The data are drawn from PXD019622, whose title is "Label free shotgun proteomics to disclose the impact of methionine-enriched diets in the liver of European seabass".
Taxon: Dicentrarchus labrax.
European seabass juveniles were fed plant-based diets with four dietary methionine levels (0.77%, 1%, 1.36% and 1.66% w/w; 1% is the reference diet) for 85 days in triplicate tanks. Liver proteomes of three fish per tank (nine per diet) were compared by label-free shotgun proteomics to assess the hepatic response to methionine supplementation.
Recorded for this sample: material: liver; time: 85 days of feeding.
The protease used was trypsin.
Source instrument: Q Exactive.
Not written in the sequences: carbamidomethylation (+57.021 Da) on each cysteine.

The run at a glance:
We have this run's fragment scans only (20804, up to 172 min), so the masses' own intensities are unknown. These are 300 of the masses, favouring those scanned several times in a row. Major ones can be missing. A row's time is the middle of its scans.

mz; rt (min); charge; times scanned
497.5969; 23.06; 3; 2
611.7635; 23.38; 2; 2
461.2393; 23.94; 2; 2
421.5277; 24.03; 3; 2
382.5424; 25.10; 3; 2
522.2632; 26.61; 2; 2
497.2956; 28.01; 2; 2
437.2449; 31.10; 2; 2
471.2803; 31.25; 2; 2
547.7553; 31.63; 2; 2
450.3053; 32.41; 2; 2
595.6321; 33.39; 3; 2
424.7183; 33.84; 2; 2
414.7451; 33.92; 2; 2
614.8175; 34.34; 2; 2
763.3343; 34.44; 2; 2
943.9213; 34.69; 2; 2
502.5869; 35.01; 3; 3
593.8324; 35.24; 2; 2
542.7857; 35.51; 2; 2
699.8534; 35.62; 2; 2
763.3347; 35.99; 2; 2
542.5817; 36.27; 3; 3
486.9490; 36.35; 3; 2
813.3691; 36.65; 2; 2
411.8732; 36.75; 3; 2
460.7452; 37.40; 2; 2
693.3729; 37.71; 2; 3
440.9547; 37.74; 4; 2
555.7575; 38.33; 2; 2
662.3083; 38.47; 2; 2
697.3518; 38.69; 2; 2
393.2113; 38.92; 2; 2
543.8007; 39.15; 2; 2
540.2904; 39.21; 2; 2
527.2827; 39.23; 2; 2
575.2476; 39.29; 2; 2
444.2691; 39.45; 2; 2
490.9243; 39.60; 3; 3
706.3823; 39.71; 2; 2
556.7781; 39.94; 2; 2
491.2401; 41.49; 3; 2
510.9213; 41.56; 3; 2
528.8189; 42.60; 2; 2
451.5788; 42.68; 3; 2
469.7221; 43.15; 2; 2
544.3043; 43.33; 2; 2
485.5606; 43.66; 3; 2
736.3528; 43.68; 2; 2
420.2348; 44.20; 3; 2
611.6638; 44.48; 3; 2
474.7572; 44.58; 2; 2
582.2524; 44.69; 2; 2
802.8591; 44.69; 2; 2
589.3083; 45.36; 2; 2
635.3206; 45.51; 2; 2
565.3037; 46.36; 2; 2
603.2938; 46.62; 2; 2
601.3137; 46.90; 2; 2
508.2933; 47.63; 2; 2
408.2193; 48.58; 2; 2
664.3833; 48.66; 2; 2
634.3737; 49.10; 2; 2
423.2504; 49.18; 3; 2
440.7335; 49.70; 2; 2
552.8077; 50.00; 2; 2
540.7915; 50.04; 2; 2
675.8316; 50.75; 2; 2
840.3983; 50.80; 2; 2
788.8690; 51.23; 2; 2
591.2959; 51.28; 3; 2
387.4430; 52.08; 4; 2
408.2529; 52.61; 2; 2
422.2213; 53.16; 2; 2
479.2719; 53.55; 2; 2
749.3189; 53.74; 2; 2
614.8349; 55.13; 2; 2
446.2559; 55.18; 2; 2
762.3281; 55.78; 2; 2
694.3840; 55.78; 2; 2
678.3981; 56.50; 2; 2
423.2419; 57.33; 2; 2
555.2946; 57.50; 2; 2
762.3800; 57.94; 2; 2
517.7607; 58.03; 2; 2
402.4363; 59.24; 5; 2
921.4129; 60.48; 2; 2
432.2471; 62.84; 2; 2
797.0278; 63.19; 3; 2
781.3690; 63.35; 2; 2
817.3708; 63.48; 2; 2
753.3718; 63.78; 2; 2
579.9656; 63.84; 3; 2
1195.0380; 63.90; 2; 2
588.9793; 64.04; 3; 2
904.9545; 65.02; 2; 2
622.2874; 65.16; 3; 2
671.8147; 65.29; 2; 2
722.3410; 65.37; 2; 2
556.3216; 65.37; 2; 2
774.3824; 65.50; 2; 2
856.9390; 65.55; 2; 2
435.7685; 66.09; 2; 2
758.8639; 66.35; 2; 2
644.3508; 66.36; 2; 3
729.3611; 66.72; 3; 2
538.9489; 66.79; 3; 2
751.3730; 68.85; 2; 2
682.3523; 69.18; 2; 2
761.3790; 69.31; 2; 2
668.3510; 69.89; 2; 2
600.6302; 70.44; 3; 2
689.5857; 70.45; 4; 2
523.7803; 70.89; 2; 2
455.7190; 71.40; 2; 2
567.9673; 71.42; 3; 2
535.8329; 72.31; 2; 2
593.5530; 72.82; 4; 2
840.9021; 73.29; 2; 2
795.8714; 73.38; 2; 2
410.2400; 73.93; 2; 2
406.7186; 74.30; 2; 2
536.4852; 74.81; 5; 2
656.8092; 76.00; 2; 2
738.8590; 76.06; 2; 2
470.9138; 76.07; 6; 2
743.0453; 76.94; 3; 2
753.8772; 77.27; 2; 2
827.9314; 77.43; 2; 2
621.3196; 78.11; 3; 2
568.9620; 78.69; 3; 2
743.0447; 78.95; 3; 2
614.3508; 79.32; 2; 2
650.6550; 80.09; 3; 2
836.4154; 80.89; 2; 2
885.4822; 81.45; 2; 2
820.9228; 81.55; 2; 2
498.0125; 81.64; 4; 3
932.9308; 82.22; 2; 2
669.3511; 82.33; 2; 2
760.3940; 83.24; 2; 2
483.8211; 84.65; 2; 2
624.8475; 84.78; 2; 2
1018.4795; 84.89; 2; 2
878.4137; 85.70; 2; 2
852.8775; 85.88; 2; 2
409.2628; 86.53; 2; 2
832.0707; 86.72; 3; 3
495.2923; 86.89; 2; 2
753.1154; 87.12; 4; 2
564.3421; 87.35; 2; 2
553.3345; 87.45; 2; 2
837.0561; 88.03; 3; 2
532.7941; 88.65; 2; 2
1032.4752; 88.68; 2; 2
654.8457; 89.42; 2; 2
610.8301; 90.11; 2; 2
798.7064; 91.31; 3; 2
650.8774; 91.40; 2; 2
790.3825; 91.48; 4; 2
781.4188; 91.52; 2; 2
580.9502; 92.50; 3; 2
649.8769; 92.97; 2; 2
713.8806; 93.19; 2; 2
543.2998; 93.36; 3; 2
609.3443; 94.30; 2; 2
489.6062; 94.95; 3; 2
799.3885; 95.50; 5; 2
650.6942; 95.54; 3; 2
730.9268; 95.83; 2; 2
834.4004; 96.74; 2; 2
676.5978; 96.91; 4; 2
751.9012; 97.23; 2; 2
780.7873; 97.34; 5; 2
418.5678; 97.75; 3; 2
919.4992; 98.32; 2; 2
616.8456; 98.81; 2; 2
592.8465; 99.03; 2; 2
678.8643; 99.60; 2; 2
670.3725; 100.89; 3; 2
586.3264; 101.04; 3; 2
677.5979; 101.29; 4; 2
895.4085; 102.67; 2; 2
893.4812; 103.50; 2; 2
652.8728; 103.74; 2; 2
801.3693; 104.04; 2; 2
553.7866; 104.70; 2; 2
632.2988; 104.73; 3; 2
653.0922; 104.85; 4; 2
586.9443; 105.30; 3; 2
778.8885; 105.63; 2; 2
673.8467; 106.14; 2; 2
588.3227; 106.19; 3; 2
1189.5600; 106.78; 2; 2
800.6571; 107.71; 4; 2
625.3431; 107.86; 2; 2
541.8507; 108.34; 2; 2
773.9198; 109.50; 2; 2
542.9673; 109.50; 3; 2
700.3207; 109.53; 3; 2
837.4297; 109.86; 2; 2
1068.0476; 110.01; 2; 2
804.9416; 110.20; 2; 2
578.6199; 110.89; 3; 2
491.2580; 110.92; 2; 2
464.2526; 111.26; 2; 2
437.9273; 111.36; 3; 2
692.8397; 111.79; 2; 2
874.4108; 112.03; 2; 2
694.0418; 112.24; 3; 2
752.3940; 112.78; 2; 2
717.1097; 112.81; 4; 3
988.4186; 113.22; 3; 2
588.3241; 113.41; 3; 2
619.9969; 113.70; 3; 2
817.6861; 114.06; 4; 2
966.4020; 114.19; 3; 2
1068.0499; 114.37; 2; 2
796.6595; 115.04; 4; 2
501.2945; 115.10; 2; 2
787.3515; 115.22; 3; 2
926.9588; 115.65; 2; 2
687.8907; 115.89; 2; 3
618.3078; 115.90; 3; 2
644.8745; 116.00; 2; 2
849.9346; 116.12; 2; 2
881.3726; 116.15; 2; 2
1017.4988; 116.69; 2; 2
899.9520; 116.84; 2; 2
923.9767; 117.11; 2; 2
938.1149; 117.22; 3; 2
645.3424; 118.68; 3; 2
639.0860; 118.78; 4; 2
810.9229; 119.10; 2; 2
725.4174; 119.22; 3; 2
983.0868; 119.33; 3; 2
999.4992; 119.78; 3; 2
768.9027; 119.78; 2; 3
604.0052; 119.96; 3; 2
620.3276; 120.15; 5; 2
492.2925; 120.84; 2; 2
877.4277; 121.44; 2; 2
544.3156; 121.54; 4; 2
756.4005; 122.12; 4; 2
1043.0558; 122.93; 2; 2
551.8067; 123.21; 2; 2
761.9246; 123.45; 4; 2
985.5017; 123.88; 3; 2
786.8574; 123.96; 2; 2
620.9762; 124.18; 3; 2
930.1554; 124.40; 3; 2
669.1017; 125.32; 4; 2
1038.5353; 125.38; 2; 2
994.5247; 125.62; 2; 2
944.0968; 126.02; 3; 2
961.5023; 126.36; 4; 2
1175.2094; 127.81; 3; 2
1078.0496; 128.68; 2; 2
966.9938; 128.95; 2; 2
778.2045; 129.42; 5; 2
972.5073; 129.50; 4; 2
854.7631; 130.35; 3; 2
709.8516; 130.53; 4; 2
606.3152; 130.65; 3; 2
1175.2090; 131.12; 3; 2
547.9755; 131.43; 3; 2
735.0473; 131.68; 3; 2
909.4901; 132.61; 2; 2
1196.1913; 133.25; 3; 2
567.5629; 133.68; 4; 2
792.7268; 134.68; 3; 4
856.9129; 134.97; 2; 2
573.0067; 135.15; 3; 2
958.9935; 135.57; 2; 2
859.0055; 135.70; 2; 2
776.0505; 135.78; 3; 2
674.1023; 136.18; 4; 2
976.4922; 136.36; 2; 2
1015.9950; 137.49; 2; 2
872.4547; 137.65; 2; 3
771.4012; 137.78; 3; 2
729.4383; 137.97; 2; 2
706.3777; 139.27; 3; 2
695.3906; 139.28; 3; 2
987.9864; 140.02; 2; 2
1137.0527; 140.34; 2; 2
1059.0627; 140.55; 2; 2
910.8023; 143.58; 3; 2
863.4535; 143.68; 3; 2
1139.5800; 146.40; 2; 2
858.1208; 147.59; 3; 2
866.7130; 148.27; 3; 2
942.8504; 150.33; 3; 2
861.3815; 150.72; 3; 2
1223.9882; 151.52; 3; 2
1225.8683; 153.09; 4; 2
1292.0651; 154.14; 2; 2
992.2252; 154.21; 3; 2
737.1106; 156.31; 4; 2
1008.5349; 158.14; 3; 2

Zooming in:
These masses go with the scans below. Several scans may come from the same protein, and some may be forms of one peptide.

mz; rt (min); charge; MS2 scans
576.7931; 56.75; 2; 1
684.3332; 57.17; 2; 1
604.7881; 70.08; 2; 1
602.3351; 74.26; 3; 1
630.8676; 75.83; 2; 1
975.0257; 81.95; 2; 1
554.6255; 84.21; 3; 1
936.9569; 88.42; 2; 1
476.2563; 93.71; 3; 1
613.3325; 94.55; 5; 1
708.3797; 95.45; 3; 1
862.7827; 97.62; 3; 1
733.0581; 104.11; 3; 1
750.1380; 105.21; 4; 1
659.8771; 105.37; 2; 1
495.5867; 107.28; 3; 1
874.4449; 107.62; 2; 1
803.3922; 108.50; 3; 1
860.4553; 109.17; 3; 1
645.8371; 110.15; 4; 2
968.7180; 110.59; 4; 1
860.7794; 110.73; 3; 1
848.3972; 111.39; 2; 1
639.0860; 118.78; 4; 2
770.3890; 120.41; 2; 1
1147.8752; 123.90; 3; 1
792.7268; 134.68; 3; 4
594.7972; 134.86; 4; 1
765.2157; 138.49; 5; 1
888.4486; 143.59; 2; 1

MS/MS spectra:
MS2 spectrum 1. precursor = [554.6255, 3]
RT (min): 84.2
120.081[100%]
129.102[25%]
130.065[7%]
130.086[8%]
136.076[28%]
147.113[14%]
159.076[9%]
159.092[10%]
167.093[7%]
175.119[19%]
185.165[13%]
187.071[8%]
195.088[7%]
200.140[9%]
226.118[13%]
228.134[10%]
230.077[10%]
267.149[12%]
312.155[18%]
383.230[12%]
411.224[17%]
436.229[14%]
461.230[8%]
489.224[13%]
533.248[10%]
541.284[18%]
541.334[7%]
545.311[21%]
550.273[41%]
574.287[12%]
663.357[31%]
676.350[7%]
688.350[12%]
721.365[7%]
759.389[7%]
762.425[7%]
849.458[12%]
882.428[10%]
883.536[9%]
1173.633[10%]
Assignment: FFGHPQVSVLNGGFR 99%
Peak assignments: y1 175.12 | y4 436.23 | y5 550.27 | y6 663.36 | y7 762.43 | y8 849.46 | y11 1173.63 | b4 489.22 | y5-NH3 533.25 | b8-H2O 882.43 | a2 267.15 | a4 461.23 | internal GH-CO 167.09 | internal GH 195.09 | internal QV-CO 200.14 | internal PQ 226.12 | internal QV 228.13 | imm(F) 120.08

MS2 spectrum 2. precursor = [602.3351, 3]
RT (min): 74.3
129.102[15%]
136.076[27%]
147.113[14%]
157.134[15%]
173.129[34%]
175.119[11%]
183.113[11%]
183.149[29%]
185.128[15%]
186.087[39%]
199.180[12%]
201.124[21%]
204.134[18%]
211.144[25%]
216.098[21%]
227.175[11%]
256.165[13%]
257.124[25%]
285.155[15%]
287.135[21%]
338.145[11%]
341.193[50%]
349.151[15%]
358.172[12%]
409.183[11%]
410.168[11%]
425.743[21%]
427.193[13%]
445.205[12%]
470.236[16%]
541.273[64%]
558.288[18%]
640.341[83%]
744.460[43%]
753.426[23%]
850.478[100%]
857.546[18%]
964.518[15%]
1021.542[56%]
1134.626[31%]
Assignment: LSTNAAILGNPLVAEHGK 99%
Peak assignments: y1 147.11 | y2 204.13 | y3 341.19 | y4 470.24 | y5 541.27 | y6 640.34 | y7 753.43 | y8 850.48 | y8^2 425.74 | y9 964.52 | y10 1021.54 | y11 1134.63 | b2 201.12 | b6 558.29 | y1-H2O 129.10 | b2-H2O 183.11 | a2 173.13 | internal AI-CO 157.13 | internal PL-CO 183.15 | internal AI 185.13 | internal NA 186.09 | internal IL-CO 199.18 | internal PL 211.14 | internal TN 216.10 | internal IL 227.18 | internal AAI 256.17 | internal NAA 257.12 | internal LGN 285.16 | internal TNA 287.14 | internal AEH 338.15 | internal TNAA 358.17

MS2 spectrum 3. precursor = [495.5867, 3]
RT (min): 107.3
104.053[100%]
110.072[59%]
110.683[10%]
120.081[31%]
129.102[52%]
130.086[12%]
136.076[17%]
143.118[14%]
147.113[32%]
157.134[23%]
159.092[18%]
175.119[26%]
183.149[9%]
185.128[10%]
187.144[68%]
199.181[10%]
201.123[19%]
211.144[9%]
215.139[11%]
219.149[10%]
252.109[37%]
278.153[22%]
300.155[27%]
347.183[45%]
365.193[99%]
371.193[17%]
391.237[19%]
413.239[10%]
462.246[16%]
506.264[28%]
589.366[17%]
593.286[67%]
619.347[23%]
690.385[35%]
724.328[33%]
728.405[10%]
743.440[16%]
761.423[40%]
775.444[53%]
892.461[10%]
Assignment: HNLPMMAAIDLMK 99%
Peak assignments: y1 147.11 | y2 278.15 | y3 391.24 | y4 506.26 | y5 619.35 | y6 690.39 | y7 761.42 | y8 892.46 | b2 252.11 | b3 365.19 | b4 462.25 | b5 593.29 | b6 724.33 | y1-H2O 129.10 | y1-NH3 130.09 | b3-H2O 347.18 | internal AI-CO 157.13 | internal LP-CO 183.15 | internal AI 185.13 | internal LP 211.14 | internal AID 300.16 | internal AAID 371.19 | internal AIDL 413.24 | imm(M) 104.05 | imm(H) 110.07

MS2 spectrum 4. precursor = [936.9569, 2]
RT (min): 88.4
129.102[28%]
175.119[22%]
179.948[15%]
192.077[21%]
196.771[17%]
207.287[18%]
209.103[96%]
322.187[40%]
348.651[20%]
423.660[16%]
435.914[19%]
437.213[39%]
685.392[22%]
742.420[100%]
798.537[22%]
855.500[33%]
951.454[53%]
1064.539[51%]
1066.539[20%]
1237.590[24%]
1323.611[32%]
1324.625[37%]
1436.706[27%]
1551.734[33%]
Assignment: AHLDLSGDLPSFQESTR 90%
Peak assignments: y1 175.12 | y8 951.45 | y9 1064.54 | y12 1323.61 | y13 1436.71 | y14 1551.73 | b2 209.10 | b3 322.19 | b4 437.21 | y12+i 1324.63

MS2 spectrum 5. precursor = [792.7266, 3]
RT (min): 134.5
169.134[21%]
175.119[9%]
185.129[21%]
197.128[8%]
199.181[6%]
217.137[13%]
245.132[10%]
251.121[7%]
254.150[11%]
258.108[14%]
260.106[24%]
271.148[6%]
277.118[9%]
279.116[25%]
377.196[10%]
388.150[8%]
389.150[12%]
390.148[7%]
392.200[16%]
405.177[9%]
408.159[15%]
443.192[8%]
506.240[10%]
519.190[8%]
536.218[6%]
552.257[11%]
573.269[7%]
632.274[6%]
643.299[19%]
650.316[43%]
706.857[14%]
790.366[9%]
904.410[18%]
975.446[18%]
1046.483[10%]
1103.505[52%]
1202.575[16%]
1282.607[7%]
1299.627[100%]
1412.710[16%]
Assignment: LAMQEFMILPVGAANFHEAMR 99%
Peak assignments: y1 175.12 | y3 377.20 | y4 506.24 | y5 643.30 | y6 790.37 | y7 904.41 | y8 975.45 | y9 1046.48 | y10 1103.51 | y10^2 552.26 | y11 1202.58 | y12 1299.63 | y12^2 650.32 | y13 1412.71 | y13^2 706.86 | b2 185.13 | b5 573.27 | y12-NH3 1282.61 | internal PV-CO 169.13 | internal PV 197.13 | internal MI-CO 217.14 | internal MI 245.13 | internal FM-CO 251.12 | internal PVG 254.15 | internal QE 258.11 | internal MQ 260.11 | internal EF 277.12 | internal FM 279.12 | internal MQE 389.15 | internal EFM-H2O 390.15 | internal FMI 392.20 | internal QEF 405.18 | internal EFM 408.16 | internal MQEF 536.22

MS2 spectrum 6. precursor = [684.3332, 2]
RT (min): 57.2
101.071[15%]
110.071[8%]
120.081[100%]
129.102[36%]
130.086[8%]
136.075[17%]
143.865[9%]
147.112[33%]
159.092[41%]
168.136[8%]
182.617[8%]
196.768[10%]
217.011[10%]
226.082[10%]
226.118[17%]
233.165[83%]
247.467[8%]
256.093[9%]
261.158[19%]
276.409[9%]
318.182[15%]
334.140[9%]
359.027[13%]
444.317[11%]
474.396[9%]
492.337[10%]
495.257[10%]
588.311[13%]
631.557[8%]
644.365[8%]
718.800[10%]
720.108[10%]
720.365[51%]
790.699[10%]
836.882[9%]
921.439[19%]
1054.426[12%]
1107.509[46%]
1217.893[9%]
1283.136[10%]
Assignment: LFGESNPQSFNK 99%
Peak assignments: y1 147.11 | y4 495.26 | y6 720.37 | y8 921.44 | b2 261.16 | b3 318.18 | b10 1107.51 | y1-H2O 129.10 | y1-NH3 130.09 | a2 233.17 | internal PQ 226.12 | internal FGE 334.14 | imm(Q) 101.07 | imm(F) 120.08

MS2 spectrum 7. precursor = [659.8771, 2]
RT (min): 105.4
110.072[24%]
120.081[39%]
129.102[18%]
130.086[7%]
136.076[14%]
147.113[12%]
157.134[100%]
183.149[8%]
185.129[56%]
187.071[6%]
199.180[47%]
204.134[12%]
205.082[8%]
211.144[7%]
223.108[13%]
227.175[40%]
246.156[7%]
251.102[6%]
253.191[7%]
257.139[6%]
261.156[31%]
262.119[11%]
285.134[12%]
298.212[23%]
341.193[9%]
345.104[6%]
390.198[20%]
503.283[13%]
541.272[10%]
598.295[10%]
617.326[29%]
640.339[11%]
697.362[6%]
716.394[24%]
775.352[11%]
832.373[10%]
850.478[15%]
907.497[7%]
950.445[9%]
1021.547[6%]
Compared with scan 2, the neutral mass is about 486.24 Da lighter. Recurring here: scan 2's y1, y2, y3, y5, y6, y8 and y10.
Assignment: AILGNPLVAEHGK 99%
Peak assignments: y1 147.11 | y2 204.13 | y3 341.19 | y5 541.27 | y6 640.34 | y8 850.48 | y10 1021.55 | b2 185.13 | b3 298.21 | y1-H2O 129.10 | y1-NH3 130.09 | a2 157.13 | internal PL-CO 183.15 | internal IL-CO 199.18 | internal PL 211.14 | internal IL 227.18 | imm(H) 110.07

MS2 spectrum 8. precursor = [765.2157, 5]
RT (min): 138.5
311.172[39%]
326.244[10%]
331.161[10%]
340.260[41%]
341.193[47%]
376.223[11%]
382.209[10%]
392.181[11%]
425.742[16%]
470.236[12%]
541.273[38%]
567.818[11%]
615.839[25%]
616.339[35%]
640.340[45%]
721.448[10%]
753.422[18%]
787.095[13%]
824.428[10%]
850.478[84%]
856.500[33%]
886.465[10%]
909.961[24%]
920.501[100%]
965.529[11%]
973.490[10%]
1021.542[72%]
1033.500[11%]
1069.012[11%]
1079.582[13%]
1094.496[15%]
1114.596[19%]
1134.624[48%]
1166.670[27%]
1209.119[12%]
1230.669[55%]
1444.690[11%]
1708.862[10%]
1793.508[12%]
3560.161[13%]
Relative to scan 7, the neutral mass is about 2503.30 Da heavier. The peaks in common include scan 7's y3, y5, y6, y8 and y10.
Assignment: LLIVYPWTQRHFATFGNLSTSAAILGNPLVAEHGK 90%
Peak assignments: y3 341.19 | y4 470.24 | y5 541.27 | y6 640.34 | y7 753.42 | y8 850.48 | y8^2 425.74 | y10 1021.54 | y11 1134.62 | y11^2 567.82 | b3 340.26 | b18^2 1079.58 | y12-NH3^2 615.84 | b19-NH3^2 1114.60 | internal LIV 326.24 | internal TSAA 331.16 | internal IVY 376.22 | internal LGNP 382.21 | y12-NH3^2+i 616.34

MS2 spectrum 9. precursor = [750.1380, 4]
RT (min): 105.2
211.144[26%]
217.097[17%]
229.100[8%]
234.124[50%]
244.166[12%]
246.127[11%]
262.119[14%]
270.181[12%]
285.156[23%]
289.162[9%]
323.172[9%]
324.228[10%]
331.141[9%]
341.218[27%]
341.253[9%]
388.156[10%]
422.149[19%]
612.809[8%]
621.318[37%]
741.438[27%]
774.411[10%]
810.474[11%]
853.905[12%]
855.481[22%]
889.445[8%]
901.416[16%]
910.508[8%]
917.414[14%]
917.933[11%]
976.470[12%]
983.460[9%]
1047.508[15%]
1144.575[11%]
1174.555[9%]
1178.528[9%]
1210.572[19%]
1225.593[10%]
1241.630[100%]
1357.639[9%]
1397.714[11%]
Assignment: NFCLQNASKDPLLVGVPSSDNPFRPPK 90%
Peak assignments: y2 244.17 | y3 341.22 | y6 741.44 | y7 855.48 | y10 1144.58 | y11 1241.63 | y11^2 621.32 | y13 1397.71 | y17^2 910.51 | b2 262.12 | b3 422.15 | b10 1178.53 | y11-NH3^2 612.81 | a2 234.12 | internal PL 211.14 | internal LVG 270.18 | internal PLL 324.23

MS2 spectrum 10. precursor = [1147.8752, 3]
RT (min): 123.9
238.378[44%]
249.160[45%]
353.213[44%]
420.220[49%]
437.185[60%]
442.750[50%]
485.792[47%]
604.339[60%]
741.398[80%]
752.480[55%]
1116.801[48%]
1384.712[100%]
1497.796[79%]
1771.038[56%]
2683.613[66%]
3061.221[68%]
Assignment: IYCCGAGTAADTEMTTQIISSNLELHALSTGR 60%
Peak assignments: y4 420.22 | y6 604.34 | y7 741.40 | y13 1384.71 | y14 1497.80 | b3 437.19 | a2 249.16

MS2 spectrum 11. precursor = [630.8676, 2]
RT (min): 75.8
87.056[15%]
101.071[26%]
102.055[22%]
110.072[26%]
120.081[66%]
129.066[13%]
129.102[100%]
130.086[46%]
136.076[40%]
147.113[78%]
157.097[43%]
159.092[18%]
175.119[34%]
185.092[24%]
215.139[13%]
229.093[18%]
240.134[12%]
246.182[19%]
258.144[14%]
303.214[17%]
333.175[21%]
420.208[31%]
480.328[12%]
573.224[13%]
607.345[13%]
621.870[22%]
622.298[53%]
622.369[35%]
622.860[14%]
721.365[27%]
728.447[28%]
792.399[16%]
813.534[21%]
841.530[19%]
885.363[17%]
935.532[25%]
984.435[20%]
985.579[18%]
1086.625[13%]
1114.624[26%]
Assignment: RLPLTFLSGEK 99%
Peak assignments: y1 147.11 | y3 333.18 | y4 420.21 | b4 480.33 | b6 728.45 | b7 841.53 | b9 985.58 | b10 1114.62 | y1-H2O 129.10 | y1-NH3 130.09 | y2-H2O 258.14 | y10-H2O 1086.63 | a7 813.53 | precursor-H2O^2 621.87 | imm(E) 102.06 | imm(F) 120.08

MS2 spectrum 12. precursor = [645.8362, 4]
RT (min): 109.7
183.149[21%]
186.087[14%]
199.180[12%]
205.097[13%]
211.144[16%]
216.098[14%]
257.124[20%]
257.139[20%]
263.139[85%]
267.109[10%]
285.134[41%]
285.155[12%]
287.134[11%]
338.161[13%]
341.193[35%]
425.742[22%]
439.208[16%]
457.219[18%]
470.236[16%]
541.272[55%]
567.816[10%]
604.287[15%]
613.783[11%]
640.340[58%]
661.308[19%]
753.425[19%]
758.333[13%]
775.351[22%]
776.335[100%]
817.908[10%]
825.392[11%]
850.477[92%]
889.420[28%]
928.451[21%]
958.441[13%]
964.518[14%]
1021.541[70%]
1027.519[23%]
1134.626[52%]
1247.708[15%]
Relative to scan 2, this peptide measures about 775.33 Da heavier. Recurring here: that scan's y5, y6, y7, y8, y8^2, y9, y10 and y11.
Assignment: HFATFGN[Deamidated]LSTNAAILGNPLVAEHGK 98%
Peak assignments: y3 341.19 | y4 470.24 | y5 541.27 | y6 640.34 | y7 753.43 | y8 850.48 | y8^2 425.74 | y9 964.52 | y10 1021.54 | y11 1134.63 | y11^2 567.82 | y12 1247.71 | b2 285.13 | b4 457.22 | b5 604.29 | b6 661.31 | b7 776.34 | b8 889.42 | b3-H2O 338.16 | b4-H2O 439.21 | b9-H2O 958.44 | a2 257.14 | internal PL-CO 183.15 | internal NA 186.09 | internal FG 205.10 | internal PL 211.14 | internal TN 216.10 | internal NAA 257.12 | internal EH 267.11 | internal LGN 285.16 | internal TNA 287.13

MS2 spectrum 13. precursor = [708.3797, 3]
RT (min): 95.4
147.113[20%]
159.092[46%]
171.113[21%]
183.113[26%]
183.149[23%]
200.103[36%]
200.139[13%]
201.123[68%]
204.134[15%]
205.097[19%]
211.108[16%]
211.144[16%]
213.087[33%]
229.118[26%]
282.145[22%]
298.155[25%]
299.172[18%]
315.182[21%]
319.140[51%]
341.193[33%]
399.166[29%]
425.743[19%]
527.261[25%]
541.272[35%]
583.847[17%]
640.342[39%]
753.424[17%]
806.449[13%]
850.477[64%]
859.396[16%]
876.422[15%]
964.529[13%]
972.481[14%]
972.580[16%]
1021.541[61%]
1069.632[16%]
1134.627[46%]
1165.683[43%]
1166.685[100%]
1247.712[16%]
Compared with scan 2, the neutral mass is about 318.13 Da heavier. The peaks in common include that scan's y5, y6, y7, y8, y8^2, y9, y10 and y11. Shifted by that mass: that scan's b6 to 876.42 (b9 here).
Assignment: FGNLSTNAAILGNPLVAEHGK 99%
Peak assignments: y1 147.11 | y2 204.13 | y3 341.19 | y5 541.27 | y6 640.34 | y7 753.42 | y8 850.48 | y8^2 425.74 | y9 964.53 | y10 1021.54 | y11 1134.63 | y12 1247.71 | b2 205.10 | b3 319.14 | b9 876.42 | b9-NH3 859.40 | b10-NH3 972.48 | internal LG 171.11 | internal LS-H2O 183.11 | internal PL-CO 183.15 | internal LS 201.12 | internal PL 211.14

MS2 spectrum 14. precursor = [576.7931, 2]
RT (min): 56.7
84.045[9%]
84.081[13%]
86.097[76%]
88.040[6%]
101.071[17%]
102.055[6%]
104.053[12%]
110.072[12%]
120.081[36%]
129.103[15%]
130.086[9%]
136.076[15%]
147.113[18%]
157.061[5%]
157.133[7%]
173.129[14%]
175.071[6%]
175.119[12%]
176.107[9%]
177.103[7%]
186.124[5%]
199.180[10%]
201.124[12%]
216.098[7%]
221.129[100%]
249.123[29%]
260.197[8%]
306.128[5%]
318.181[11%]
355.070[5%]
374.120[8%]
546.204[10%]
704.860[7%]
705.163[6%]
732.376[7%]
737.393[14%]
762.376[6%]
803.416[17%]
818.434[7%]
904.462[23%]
Assignment: TFTAEEDIVK 90%
Peak assignments: y1 147.11 | y6 732.38 | y7 803.42 | y8 904.46 | b2 249.12 | y1-H2O 129.10 | y1-NH3 130.09 | a2 221.13 | internal EED 374.12 | imm(E-H2O) 84.05 | imm(K-NH3) 84.08 | imm(L/I) 86.10 | imm(D) 88.04 | imm(E) 102.06 | imm(F) 120.08

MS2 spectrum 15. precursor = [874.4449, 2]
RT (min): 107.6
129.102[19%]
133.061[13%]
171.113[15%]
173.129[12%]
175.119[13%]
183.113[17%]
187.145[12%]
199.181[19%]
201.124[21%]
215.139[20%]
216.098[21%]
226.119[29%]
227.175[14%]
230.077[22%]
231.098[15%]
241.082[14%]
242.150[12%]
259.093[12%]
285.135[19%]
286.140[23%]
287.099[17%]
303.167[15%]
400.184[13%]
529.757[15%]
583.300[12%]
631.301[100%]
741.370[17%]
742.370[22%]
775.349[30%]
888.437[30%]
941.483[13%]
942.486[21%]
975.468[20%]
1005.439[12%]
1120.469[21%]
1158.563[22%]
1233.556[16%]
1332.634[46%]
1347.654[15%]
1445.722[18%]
Assignment: HFATFGNLSTNAAILGN 99%
Peak assignments: y1 133.06 | y3 303.17 | b2 285.14 | b7 775.35 | b8 888.44 | b9 975.47 | b12^2 631.30 | b13 1332.63 | b14 1445.72 | y3-NH3 286.14 | b10-H2O^2 529.76 | internal LG 171.11 | internal LS-CO 173.13 | internal LS-H2O 183.11 | internal IL-CO 199.18 | internal LS 201.12 | internal TN 216.10 | internal IL 227.18

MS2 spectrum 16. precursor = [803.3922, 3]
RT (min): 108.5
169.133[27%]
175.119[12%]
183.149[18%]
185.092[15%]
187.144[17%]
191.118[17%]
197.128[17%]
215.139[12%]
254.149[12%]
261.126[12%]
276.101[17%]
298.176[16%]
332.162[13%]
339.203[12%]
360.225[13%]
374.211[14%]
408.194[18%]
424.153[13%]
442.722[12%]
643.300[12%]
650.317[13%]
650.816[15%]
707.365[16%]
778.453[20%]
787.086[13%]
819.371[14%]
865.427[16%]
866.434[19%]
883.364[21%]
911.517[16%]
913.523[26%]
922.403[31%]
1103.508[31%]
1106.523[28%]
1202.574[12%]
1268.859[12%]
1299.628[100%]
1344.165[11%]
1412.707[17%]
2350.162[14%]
Compared with scan 5, the neutral mass is about 32.00 Da heavier. Recurring here: that scan's y1, y5, y10, y11, y12, y12^2 and y13.
Assignment: LAM[Oxidation]QEFM[Oxidation]ILPVGAANFHEAMR 90%
Peak assignments: y1 175.12 | y5 643.30 | y10 1103.51 | y11 1202.57 | y12 1299.63 | y12^2 650.32 | y13 1412.71 | b3 332.16 | b7 883.36 | b7-CH4SO 819.37 | internal PVG 254.15 | internal M[Oxidation]IL 374.21 | internal FM[Oxidation]I 408.19 | internal EFM[Oxidation] 424.15 | y12^2+i 650.82

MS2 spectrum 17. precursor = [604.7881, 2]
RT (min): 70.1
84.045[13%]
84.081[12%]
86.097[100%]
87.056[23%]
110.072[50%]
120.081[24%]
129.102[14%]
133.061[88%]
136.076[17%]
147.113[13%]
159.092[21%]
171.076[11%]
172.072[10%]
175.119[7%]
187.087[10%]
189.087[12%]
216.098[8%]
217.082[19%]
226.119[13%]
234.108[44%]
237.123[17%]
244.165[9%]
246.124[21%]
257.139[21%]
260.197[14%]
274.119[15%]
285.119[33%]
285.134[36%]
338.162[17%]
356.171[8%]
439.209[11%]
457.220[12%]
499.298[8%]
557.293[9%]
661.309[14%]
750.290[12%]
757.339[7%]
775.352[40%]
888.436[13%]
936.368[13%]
Compared with scan 15, the neutral mass is about 539.31 Da lighter. Recurring here: scan 15's b2, b7, b8 and y1.
Assignment: HFATFGNLSTN 99%
Peak assignments: y1 133.06 | y2 234.11 | b2 285.13 | b3 356.17 | b4 457.22 | b6 661.31 | b7 775.35 | b8 888.44 | y2-H2O 216.10 | y2-NH3 217.08 | b3-H2O 338.16 | b4-H2O 439.21 | b7-H2O 757.34 | a2 257.14 | internal ST-H2O 171.08 | internal GN 172.07 | internal ST 189.09 | imm(L/I) 86.10 | imm(N) 87.06 | imm(H) 110.07 | imm(F) 120.08

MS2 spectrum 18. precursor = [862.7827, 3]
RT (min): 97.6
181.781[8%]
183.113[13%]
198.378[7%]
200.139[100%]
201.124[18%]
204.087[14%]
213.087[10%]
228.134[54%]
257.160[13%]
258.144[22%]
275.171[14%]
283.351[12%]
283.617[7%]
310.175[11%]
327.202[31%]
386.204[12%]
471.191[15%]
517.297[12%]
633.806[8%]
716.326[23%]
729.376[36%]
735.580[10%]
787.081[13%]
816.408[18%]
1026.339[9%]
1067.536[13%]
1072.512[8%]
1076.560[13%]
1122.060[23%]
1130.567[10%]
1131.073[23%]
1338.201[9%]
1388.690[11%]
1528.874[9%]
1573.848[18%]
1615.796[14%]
Assignment: NLVQNNCLTRPTVFLSPDIEQK 90%
Peak assignments: y2 275.17 | y4 517.30 | y6 729.38 | y7 816.41 | y9 1076.56 | y19^2 1130.57 | b2 228.13 | b3 327.20 | y2-H2O 257.16 | y2-NH3 258.14 | y3-H2O 386.20 | y19-NH3^2 1122.06 | b3-NH3 310.18 | a2 200.14 | internal TV-H2O 183.11 | internal TV 201.12 | internal PD 213.09 | y19^2+i 1131.07

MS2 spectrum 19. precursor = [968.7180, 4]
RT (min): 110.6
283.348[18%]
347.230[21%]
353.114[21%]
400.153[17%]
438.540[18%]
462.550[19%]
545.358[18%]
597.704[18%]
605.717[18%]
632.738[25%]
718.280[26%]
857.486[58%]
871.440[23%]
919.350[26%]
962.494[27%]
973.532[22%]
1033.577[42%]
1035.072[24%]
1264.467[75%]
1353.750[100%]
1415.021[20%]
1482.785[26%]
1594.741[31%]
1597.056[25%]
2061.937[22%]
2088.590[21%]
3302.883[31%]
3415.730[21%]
Assignment: SSGGEHYSGGSEELSDDITQQQLLPGVKDPNLWTVK 60%
Peak assignments: y3 347.23 | y7 857.49 | y12 1353.75 | b7 718.28 | b10 919.35 | b13 1264.47 | b13^2 632.74

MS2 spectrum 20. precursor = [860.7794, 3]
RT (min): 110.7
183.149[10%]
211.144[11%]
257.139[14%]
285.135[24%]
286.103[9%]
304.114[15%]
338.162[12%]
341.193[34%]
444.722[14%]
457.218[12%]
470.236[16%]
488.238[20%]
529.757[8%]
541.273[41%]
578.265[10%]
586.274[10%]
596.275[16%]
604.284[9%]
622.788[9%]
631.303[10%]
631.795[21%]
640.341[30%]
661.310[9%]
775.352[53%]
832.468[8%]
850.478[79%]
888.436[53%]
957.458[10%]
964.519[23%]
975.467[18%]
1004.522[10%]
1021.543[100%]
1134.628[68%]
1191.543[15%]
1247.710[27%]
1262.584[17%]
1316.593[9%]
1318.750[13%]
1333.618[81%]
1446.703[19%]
Relative to scan 8, the neutral mass is about 1241.73 Da lighter. The peaks in common include scan 8's y3, y4, y5, y6, y8, y10 and y11.
Assignment: HFATFGNLSTS[Formyl]AAILGNPLVAEHGK 70%; else HFATFGNLST[Formyl]SAAILGNPLVAEHGK 15%
Peak assignments under the best match: y3 341.19 | y4 470.24 | y5 541.27 | y6 640.34 | y8 850.48 | y9 964.52 | y10 1021.54 | y11 1134.63 | y12 1247.71 | y13 1318.75 | b2 285.14 | b4 457.22 | b5 604.28 | b6 661.31 | b7 775.35 | b8 888.44 | b8^2 444.72 | b9 975.47 | b9^2 488.24 | b11 1191.54 | b11^2 596.28 | b12 1262.58 | b12^2 631.80 | b13 1333.62 | b14 1446.70 | y8-H2O 832.47 | y10-NH3 1004.52 | b3-H2O 338.16 | b5-H2O 586.27 | b9-H2O 957.46 | b10-H2O^2 529.76 | b12-H2O^2 622.79 | b13-NH3 1316.59 | a2 257.14 | internal PL-CO 183.15 | internal PL 211.14 | internal STS[Formyl]-H2O 286.10 | internal STS[Formyl] 304.11

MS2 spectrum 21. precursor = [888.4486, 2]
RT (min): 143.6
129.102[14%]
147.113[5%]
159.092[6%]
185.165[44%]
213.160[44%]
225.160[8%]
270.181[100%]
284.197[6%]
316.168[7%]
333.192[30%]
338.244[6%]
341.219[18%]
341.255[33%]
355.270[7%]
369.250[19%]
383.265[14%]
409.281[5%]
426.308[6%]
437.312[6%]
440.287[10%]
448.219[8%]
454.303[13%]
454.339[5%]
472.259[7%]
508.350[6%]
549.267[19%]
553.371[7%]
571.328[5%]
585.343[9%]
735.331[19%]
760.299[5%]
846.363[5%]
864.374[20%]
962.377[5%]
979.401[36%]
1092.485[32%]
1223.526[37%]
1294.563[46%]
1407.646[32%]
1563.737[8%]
Assignment: VLGVLAMIDEGETDWK 99%
Peak assignments: y1 147.11 | y2 333.19 | y3 448.22 | y4 549.27 | y6 735.33 | y7 864.37 | y8 979.40 | y9 1092.49 | y10 1223.53 | y11 1294.56 | y12 1407.65 | y14 1563.74 | b2 213.16 | b3 270.18 | b4 369.25 | b6 553.37 | y1-H2O 129.10 | y2-NH3 316.17 | y7-H2O 846.36 | y8-NH3 962.38 | a2 185.17 | a4 341.26 | internal VLA 284.20 | internal GVLA 341.22 | internal LGVL 383.27 | imm(W) 159.09

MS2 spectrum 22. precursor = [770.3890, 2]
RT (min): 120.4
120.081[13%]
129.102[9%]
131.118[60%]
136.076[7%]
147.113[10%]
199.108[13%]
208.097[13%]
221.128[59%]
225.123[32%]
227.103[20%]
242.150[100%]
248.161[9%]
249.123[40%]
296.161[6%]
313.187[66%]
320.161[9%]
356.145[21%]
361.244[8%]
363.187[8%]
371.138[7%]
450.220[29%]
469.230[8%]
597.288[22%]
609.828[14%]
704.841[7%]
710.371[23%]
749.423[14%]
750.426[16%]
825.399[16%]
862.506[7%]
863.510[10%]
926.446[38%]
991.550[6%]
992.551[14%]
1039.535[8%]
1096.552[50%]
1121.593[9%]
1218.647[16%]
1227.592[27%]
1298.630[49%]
Assignment: LQAMGLTDLFSSEK 99%
Peak assignments: y1 147.11 | y3 363.19 | y4 450.22 | y5 597.29 | y6 710.37 | y7 825.40 | y8 926.45 | y9 1039.54 | y10 1096.55 | y11 1227.59 | y12 1298.63 | b2 242.15 | b3 313.19 | y1-H2O 129.10 | y13-H2O^2 704.84 | b2-NH3 225.12 | b3-NH3 296.16 | imm(F) 120.08
Another precursor seems to contribute: TFAPEEISAMVLTK, 2+, precursor 768.90. Ions: y2 248.16 | b2 249.12 | b3 320.16 | y3 361.24 | y7 749.42 | y8 862.51 | y9 991.55

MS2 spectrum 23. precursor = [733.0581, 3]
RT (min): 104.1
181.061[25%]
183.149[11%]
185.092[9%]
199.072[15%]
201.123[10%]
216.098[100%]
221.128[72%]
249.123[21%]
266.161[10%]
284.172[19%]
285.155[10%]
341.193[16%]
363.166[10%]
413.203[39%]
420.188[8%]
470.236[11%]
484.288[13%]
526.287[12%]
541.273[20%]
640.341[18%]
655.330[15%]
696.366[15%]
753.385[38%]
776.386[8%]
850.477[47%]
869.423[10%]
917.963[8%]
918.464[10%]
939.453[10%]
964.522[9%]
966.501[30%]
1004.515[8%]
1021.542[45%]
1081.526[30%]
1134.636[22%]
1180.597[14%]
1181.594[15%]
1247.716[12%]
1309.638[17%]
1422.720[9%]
Compared with scan 7, the neutral mass is about 878.41 Da heavier. The peaks in common include that scan's y3, y5, y6, y8 and y10.
Assignment: TFGNLSTSAAILGNPLVAEHGK 98%
Peak assignments: y3 341.19 | y4 470.24 | y5 541.27 | y6 640.34 | y8 850.48 | y9 964.52 | y10 1021.54 | y11 1134.64 | y12 1247.72 | b2 249.12 | b4 420.19 | y10-NH3 1004.52 | a2 221.13 | internal LS 201.12 | internal GNL 285.16

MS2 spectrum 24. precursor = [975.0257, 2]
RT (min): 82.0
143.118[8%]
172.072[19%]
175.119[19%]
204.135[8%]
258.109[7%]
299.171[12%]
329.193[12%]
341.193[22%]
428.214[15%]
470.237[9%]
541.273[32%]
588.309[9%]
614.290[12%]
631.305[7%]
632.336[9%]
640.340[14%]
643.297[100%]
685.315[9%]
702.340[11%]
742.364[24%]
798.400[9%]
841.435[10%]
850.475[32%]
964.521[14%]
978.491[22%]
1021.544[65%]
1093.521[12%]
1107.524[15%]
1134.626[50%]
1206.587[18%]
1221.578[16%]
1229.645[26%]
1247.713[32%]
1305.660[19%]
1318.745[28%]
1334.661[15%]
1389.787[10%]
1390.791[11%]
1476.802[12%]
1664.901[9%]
Relative to scan 23, the neutral mass is about 248.12 Da lighter. Shared peaks include that scan's y4, y5, y6, y8, y9, y10, y11 and y12. Moved by the same mass: that scan's b4 to 172.07 (b2 here).
Assignment: GNLSTSAAILGNPLVAEHGK 99%
Peak assignments: y2 204.14 | y3 341.19 | y4 470.24 | y5 541.27 | y6 640.34 | y8 850.48 | y9 964.52 | y10 1021.54 | y11 1134.63 | y12 1247.71 | y13 1318.75 | y14 1389.79 | y15 1476.80 | y17 1664.90 | b2 172.07 | b7 631.31 | b8 702.34 | b8-NH3 685.32 | b9-NH3 798.40 | y14+i 1390.79

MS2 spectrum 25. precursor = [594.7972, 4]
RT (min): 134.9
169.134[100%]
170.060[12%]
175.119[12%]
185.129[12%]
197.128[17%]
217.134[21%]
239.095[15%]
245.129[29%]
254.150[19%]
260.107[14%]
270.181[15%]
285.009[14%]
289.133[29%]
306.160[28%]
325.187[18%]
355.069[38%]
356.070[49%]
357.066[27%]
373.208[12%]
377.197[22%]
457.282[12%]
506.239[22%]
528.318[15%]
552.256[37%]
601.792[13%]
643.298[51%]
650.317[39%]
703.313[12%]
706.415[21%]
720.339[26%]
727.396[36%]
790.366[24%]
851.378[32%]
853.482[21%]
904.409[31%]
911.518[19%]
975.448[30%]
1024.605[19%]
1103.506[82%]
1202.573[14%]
Same neutral mass as scan 5, at another charge and at about the same time. The peaks in common include that scan's y5, y6, y7, y8, y10, y10^2, y11 and y12^2.
Assignment: LAMQEFMILPVGAANFHEAMR 99%
Peak assignments: y1 175.12 | y2 306.16 | y3 377.20 | y4 506.24 | y5 643.30 | y6 790.37 | y7 904.41 | y8 975.45 | y10 1103.51 | y10^2 552.26 | y11 1202.57 | y11^2 601.79 | y12^2 650.32 | b2 185.13 | b6 720.34 | b7 851.38 | y2-NH3 289.13 | b6-NH3 703.31 | internal PV-CO 169.13 | internal PV 197.13 | internal PVG 254.15 | internal MQ 260.11 | internal PVGA 325.19

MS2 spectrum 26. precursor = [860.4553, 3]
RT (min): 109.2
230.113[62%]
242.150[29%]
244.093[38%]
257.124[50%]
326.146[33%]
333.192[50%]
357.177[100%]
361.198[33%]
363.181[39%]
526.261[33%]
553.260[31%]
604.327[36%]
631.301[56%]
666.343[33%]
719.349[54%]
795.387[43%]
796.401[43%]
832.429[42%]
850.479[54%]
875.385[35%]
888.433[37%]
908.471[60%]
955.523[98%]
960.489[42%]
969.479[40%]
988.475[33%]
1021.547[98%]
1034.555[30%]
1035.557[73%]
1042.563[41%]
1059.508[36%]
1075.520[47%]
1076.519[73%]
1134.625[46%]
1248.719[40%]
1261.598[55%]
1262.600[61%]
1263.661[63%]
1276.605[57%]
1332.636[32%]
Compared with scan 12, this peptide measures about 0.97 Da lighter. The peaks in common include that scan's y8, y10 and y11. Moved by the same mass: scan 12's b8 to 888.43.
Assignment: HFATFGNLSTNAAILGNPLVAEHGK 90%
Peak assignments: y8 850.48 | y10 1021.55 | y11 1134.63 | b8 888.43 | b10 1076.52 | b12 1261.60 | b12^2 631.30 | b13 1332.64 | internal NAA 257.12 | b12+i 1262.60
Another precursor seems to contribute: YTEHSTVGLAQQWDQLDQLGMR, 3+, precursor 859.41. Ions: y3 363.18 | y5 604.33 | y6 719.35 | b8 875.39 | y8 960.49 | b9 988.48 | b10 1059.51 | y9 1075.52

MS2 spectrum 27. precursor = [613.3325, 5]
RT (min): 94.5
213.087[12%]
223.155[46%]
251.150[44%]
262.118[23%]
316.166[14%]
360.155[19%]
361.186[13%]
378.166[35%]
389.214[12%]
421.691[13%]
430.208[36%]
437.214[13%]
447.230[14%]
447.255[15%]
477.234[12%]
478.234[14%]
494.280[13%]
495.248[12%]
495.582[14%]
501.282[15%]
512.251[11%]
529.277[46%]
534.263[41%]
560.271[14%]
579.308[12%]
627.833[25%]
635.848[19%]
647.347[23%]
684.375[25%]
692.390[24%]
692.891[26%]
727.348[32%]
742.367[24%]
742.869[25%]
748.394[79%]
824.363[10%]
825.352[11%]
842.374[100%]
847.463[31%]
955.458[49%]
Assignment: HIADLAGHKDVILPVPAFNVIN[Deamidated]GGSHAGNK 90%
Peak assignments: y4 389.21 | y8 727.35 | y9 842.37 | y9^2 421.69 | y10 955.46 | y10^2 478.23 | y15^2 742.37 | y15^3 495.25 | b2 251.15 | b4 437.21 | b11^2 579.31 | b12^2 635.85 | b13^2 692.39 | b14^3 494.28 | y9-H2O 824.36 | y9-NH3 825.35 | a2 223.16 | internal FN 262.12 | internal PAF 316.17 | internal FNV 361.19 | internal PAFN 430.21 | internal PAFNV 529.28 | y15^3+i 495.58 | b13^2+i 692.89 | y15^2+i 742.87

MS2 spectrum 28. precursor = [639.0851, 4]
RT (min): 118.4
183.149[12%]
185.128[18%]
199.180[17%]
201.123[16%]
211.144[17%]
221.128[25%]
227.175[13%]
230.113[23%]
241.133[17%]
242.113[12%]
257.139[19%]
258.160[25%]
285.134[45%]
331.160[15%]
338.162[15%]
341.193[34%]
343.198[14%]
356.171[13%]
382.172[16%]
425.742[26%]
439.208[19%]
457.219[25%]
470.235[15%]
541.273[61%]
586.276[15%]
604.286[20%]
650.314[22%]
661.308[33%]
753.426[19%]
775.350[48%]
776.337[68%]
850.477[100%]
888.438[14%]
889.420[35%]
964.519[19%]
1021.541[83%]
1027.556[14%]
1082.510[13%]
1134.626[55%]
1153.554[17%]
Against scan 23, the neutral mass is about 356.16 Da heavier. Shared peaks include that scan's y3, y4, y5, y8, y9, y10 and y11. Moved by the same mass: that scan's b4 to 776.34 (b7 here).
Assignment: HFATFGN[Deamidated]LSTSAAILGNPLVAEHGK 55%; else HFATFGNLSTSAAILGNPLVAEHGK selected as M+1 40%
Peak assignments under the best match: y3 341.19 | y4 470.24 | y5 541.27 | y7 753.43 | y8 850.48 | y8^2 425.74 | y9 964.52 | y10 1021.54 | y11 1134.63 | b2 285.13 | b3 356.17 | b4 457.22 | b5 604.29 | b6 661.31 | b6^2 331.16 | b7 776.34 | b8 889.42 | b3-H2O 338.16 | b4-H2O 439.21 | b5-H2O 586.28 | a2 257.14 | internal PL-CO 183.15 | internal AI 185.13 | internal IL-CO 199.18 | internal LS 201.12 | internal PL 211.14 | internal IL 227.18 | internal SAA 230.11 | internal SAAI 343.20

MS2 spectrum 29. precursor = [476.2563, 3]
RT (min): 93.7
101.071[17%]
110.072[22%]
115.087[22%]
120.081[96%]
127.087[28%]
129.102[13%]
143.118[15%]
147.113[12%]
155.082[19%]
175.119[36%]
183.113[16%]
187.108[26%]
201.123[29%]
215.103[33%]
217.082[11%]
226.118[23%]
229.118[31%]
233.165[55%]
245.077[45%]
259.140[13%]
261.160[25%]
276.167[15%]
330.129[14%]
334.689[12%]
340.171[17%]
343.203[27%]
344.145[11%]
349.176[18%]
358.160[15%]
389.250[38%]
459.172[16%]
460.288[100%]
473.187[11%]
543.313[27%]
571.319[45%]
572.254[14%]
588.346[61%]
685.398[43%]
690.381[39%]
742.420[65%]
Assignment: IDVN[Deamidated]EIGPQALTR 95%
Peak assignments: y1 175.12 | y2 276.17 | y3 389.25 | y4 460.29 | y5 588.35 | y6 685.40 | y6^2 343.20 | y7 742.42 | b2 229.12 | b5 572.25 | y2-NH3 259.14 | y5-NH3 571.32 | y6-NH3^2 334.69 | a2 201.12 | internal GP-CO 127.09 | internal GP 155.08 | internal DV-CO 187.11 | internal DV 215.10 | internal N[Deamidated]E-CO 217.08 | internal PQ 226.12 | internal N[Deamidated]E 245.08 | internal DVN[Deamidated] 330.13 | internal VN[Deamidated]E 344.15 | internal N[Deamidated]EI 358.16 | internal DVN[Deamidated]E 459.17 | imm(Q) 101.07

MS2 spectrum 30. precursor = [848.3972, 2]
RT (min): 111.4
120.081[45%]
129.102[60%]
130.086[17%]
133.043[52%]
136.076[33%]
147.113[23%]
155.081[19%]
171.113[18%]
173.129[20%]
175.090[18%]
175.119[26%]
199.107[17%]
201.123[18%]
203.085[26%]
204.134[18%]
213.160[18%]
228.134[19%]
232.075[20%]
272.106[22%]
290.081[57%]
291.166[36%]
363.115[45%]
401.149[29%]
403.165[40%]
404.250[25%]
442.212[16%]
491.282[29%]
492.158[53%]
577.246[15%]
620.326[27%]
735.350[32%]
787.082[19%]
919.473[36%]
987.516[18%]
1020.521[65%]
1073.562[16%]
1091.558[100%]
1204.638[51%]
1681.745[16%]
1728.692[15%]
Assignment: MACEIATALDESLSGK 99%
Peak assignments: y1 147.11 | y2 204.13 | y3 291.17 | y4 404.25 | y5 491.28 | y6 620.33 | y7 735.35 | y9 919.47 | y10 1020.52 | y11 1091.56 | y12 1204.64 | b2 203.09 | b3 363.12 | b4 492.16 | y1-H2O 129.10 | y1-NH3 130.09 | a2 175.09 | internal SL-CO 173.13 | internal SL 201.12 | internal AC 232.08 | internal CE 290.08 | internal CEI 403.17 | imm(C(cam)) 133.04

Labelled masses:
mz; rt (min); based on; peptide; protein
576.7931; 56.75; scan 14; TFTAEEDIVK; ap3b1a
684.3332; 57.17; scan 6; LFGESNPQSFNK; naa15a
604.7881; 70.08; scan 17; HFATFGNLSTN; a variant or close relative of hbba1
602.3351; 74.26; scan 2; LSTNAAILGNPLVAEHGK; a variant or close relative of hbba1
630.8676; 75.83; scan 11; RLPLTFLSGEK; a variant or close relative of naa15a
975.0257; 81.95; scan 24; GNLSTSAAILGNPLVAEHGK; hbba1
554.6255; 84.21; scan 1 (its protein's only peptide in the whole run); FFGHPQVSVLNGGFR; Sulfurtransferase (A0A8C4DUS8) (rests on one peptide)
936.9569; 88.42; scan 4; AHLDLSGDLPSFQESTR; malate synthase (A0A8C4DS55)
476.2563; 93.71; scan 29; IDVN[Deamidated]EIGPQALTR; hbba1
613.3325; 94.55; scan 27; HIADLAGHKDVILPVPAFNVIN[Deamidated]GGSHAGNK; Beta-enolase (A0A8C4E093)
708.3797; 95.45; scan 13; FGNLSTNAAILGNPLVAEHGK; a variant or close relative of hbba1
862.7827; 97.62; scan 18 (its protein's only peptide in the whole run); NLVQNNCLTRPTVFLSPDIEQK; smarcc1a (rests on one peptide)
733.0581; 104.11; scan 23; TFGNLSTSAAILGNPLVAEHGK; hbba1
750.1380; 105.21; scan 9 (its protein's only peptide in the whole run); NFCLQNASKDPLLVGVPSSDNPFRPPK; si:ch211-286b5.5 (rests on one peptide)
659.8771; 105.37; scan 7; AILGNPLVAEHGK; hbba1
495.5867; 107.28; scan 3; HNLPMMAAIDLMK; COQ6
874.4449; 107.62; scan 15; HFATFGNLSTNAAILGN; a variant or close relative of hbba1
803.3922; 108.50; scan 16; LAM[Oxidation]QEFM[Oxidation]ILPVGAANFHEAMR; Beta-enolase (A0A8C4E093)
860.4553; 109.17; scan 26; HFATFGNLSTNAAILGNPLVAEHGK; a variant or close relative of hbba1
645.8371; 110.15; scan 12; HFATFGN[Deamidated]LSTNAAILGNPLVAEHGK; a variant or close relative of hbba1
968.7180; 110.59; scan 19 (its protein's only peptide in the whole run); SSGGEHYSGGSEELSDDITQQQLLPGVKDPNLWTVK (uncertain); Transcription elongation factor SPT5 (A0A8C4NJK2), if the peptide is right (rests on one peptide)
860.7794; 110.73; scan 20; HFATFGNLSTS[Formyl]AAILGNPLVAEHGK (site uncertain); hbba1
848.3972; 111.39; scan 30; MACEIATALDESLSGK; naa15a
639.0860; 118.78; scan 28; HFATFGN[Deamidated]LSTSAAILGNPLVAEHGK (uncertain); hbba1
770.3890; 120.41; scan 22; LQAMGLTDLFSSEK; serpinc1
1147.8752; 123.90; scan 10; IYCCGAGTAADTEMTTQIISSNLELHALSTGR (uncertain); proteasome endopeptidase complex (A0A8C4EYI3), if the peptide is right
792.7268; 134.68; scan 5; LAMQEFMILPVGAANFHEAMR; Beta-enolase (A0A8C4E093)
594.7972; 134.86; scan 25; LAMQEFMILPVGAANFHEAMR; Beta-enolase (A0A8C4E093)
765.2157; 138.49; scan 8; LLIVYPWTQRHFATFGNLSTSAAILGNPLVAEHGK; hbba1
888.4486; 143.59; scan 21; VLGVLAMIDEGETDWK; ppa1b

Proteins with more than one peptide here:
- Scans 2, 7, 8, 12, 13, 15, 17, 20, 23, 24, 26, 28 and 29: 11 peptides of Ba1 globin, like (hbba1, A0A8C4DPK7) or of its close relatives.
- Scans 5, 16, 25 and 27: 2 peptides of Beta-enolase (A0A8C4E093). These scans cover residues 160-210 of its 478 residues.
- Scans 6, 11 and 30: 3 peptides of N-alpha-acetyltransferase 15, NatA auxiliary subunit a (naa15a, A0A8P4GHH3) or of its close relatives.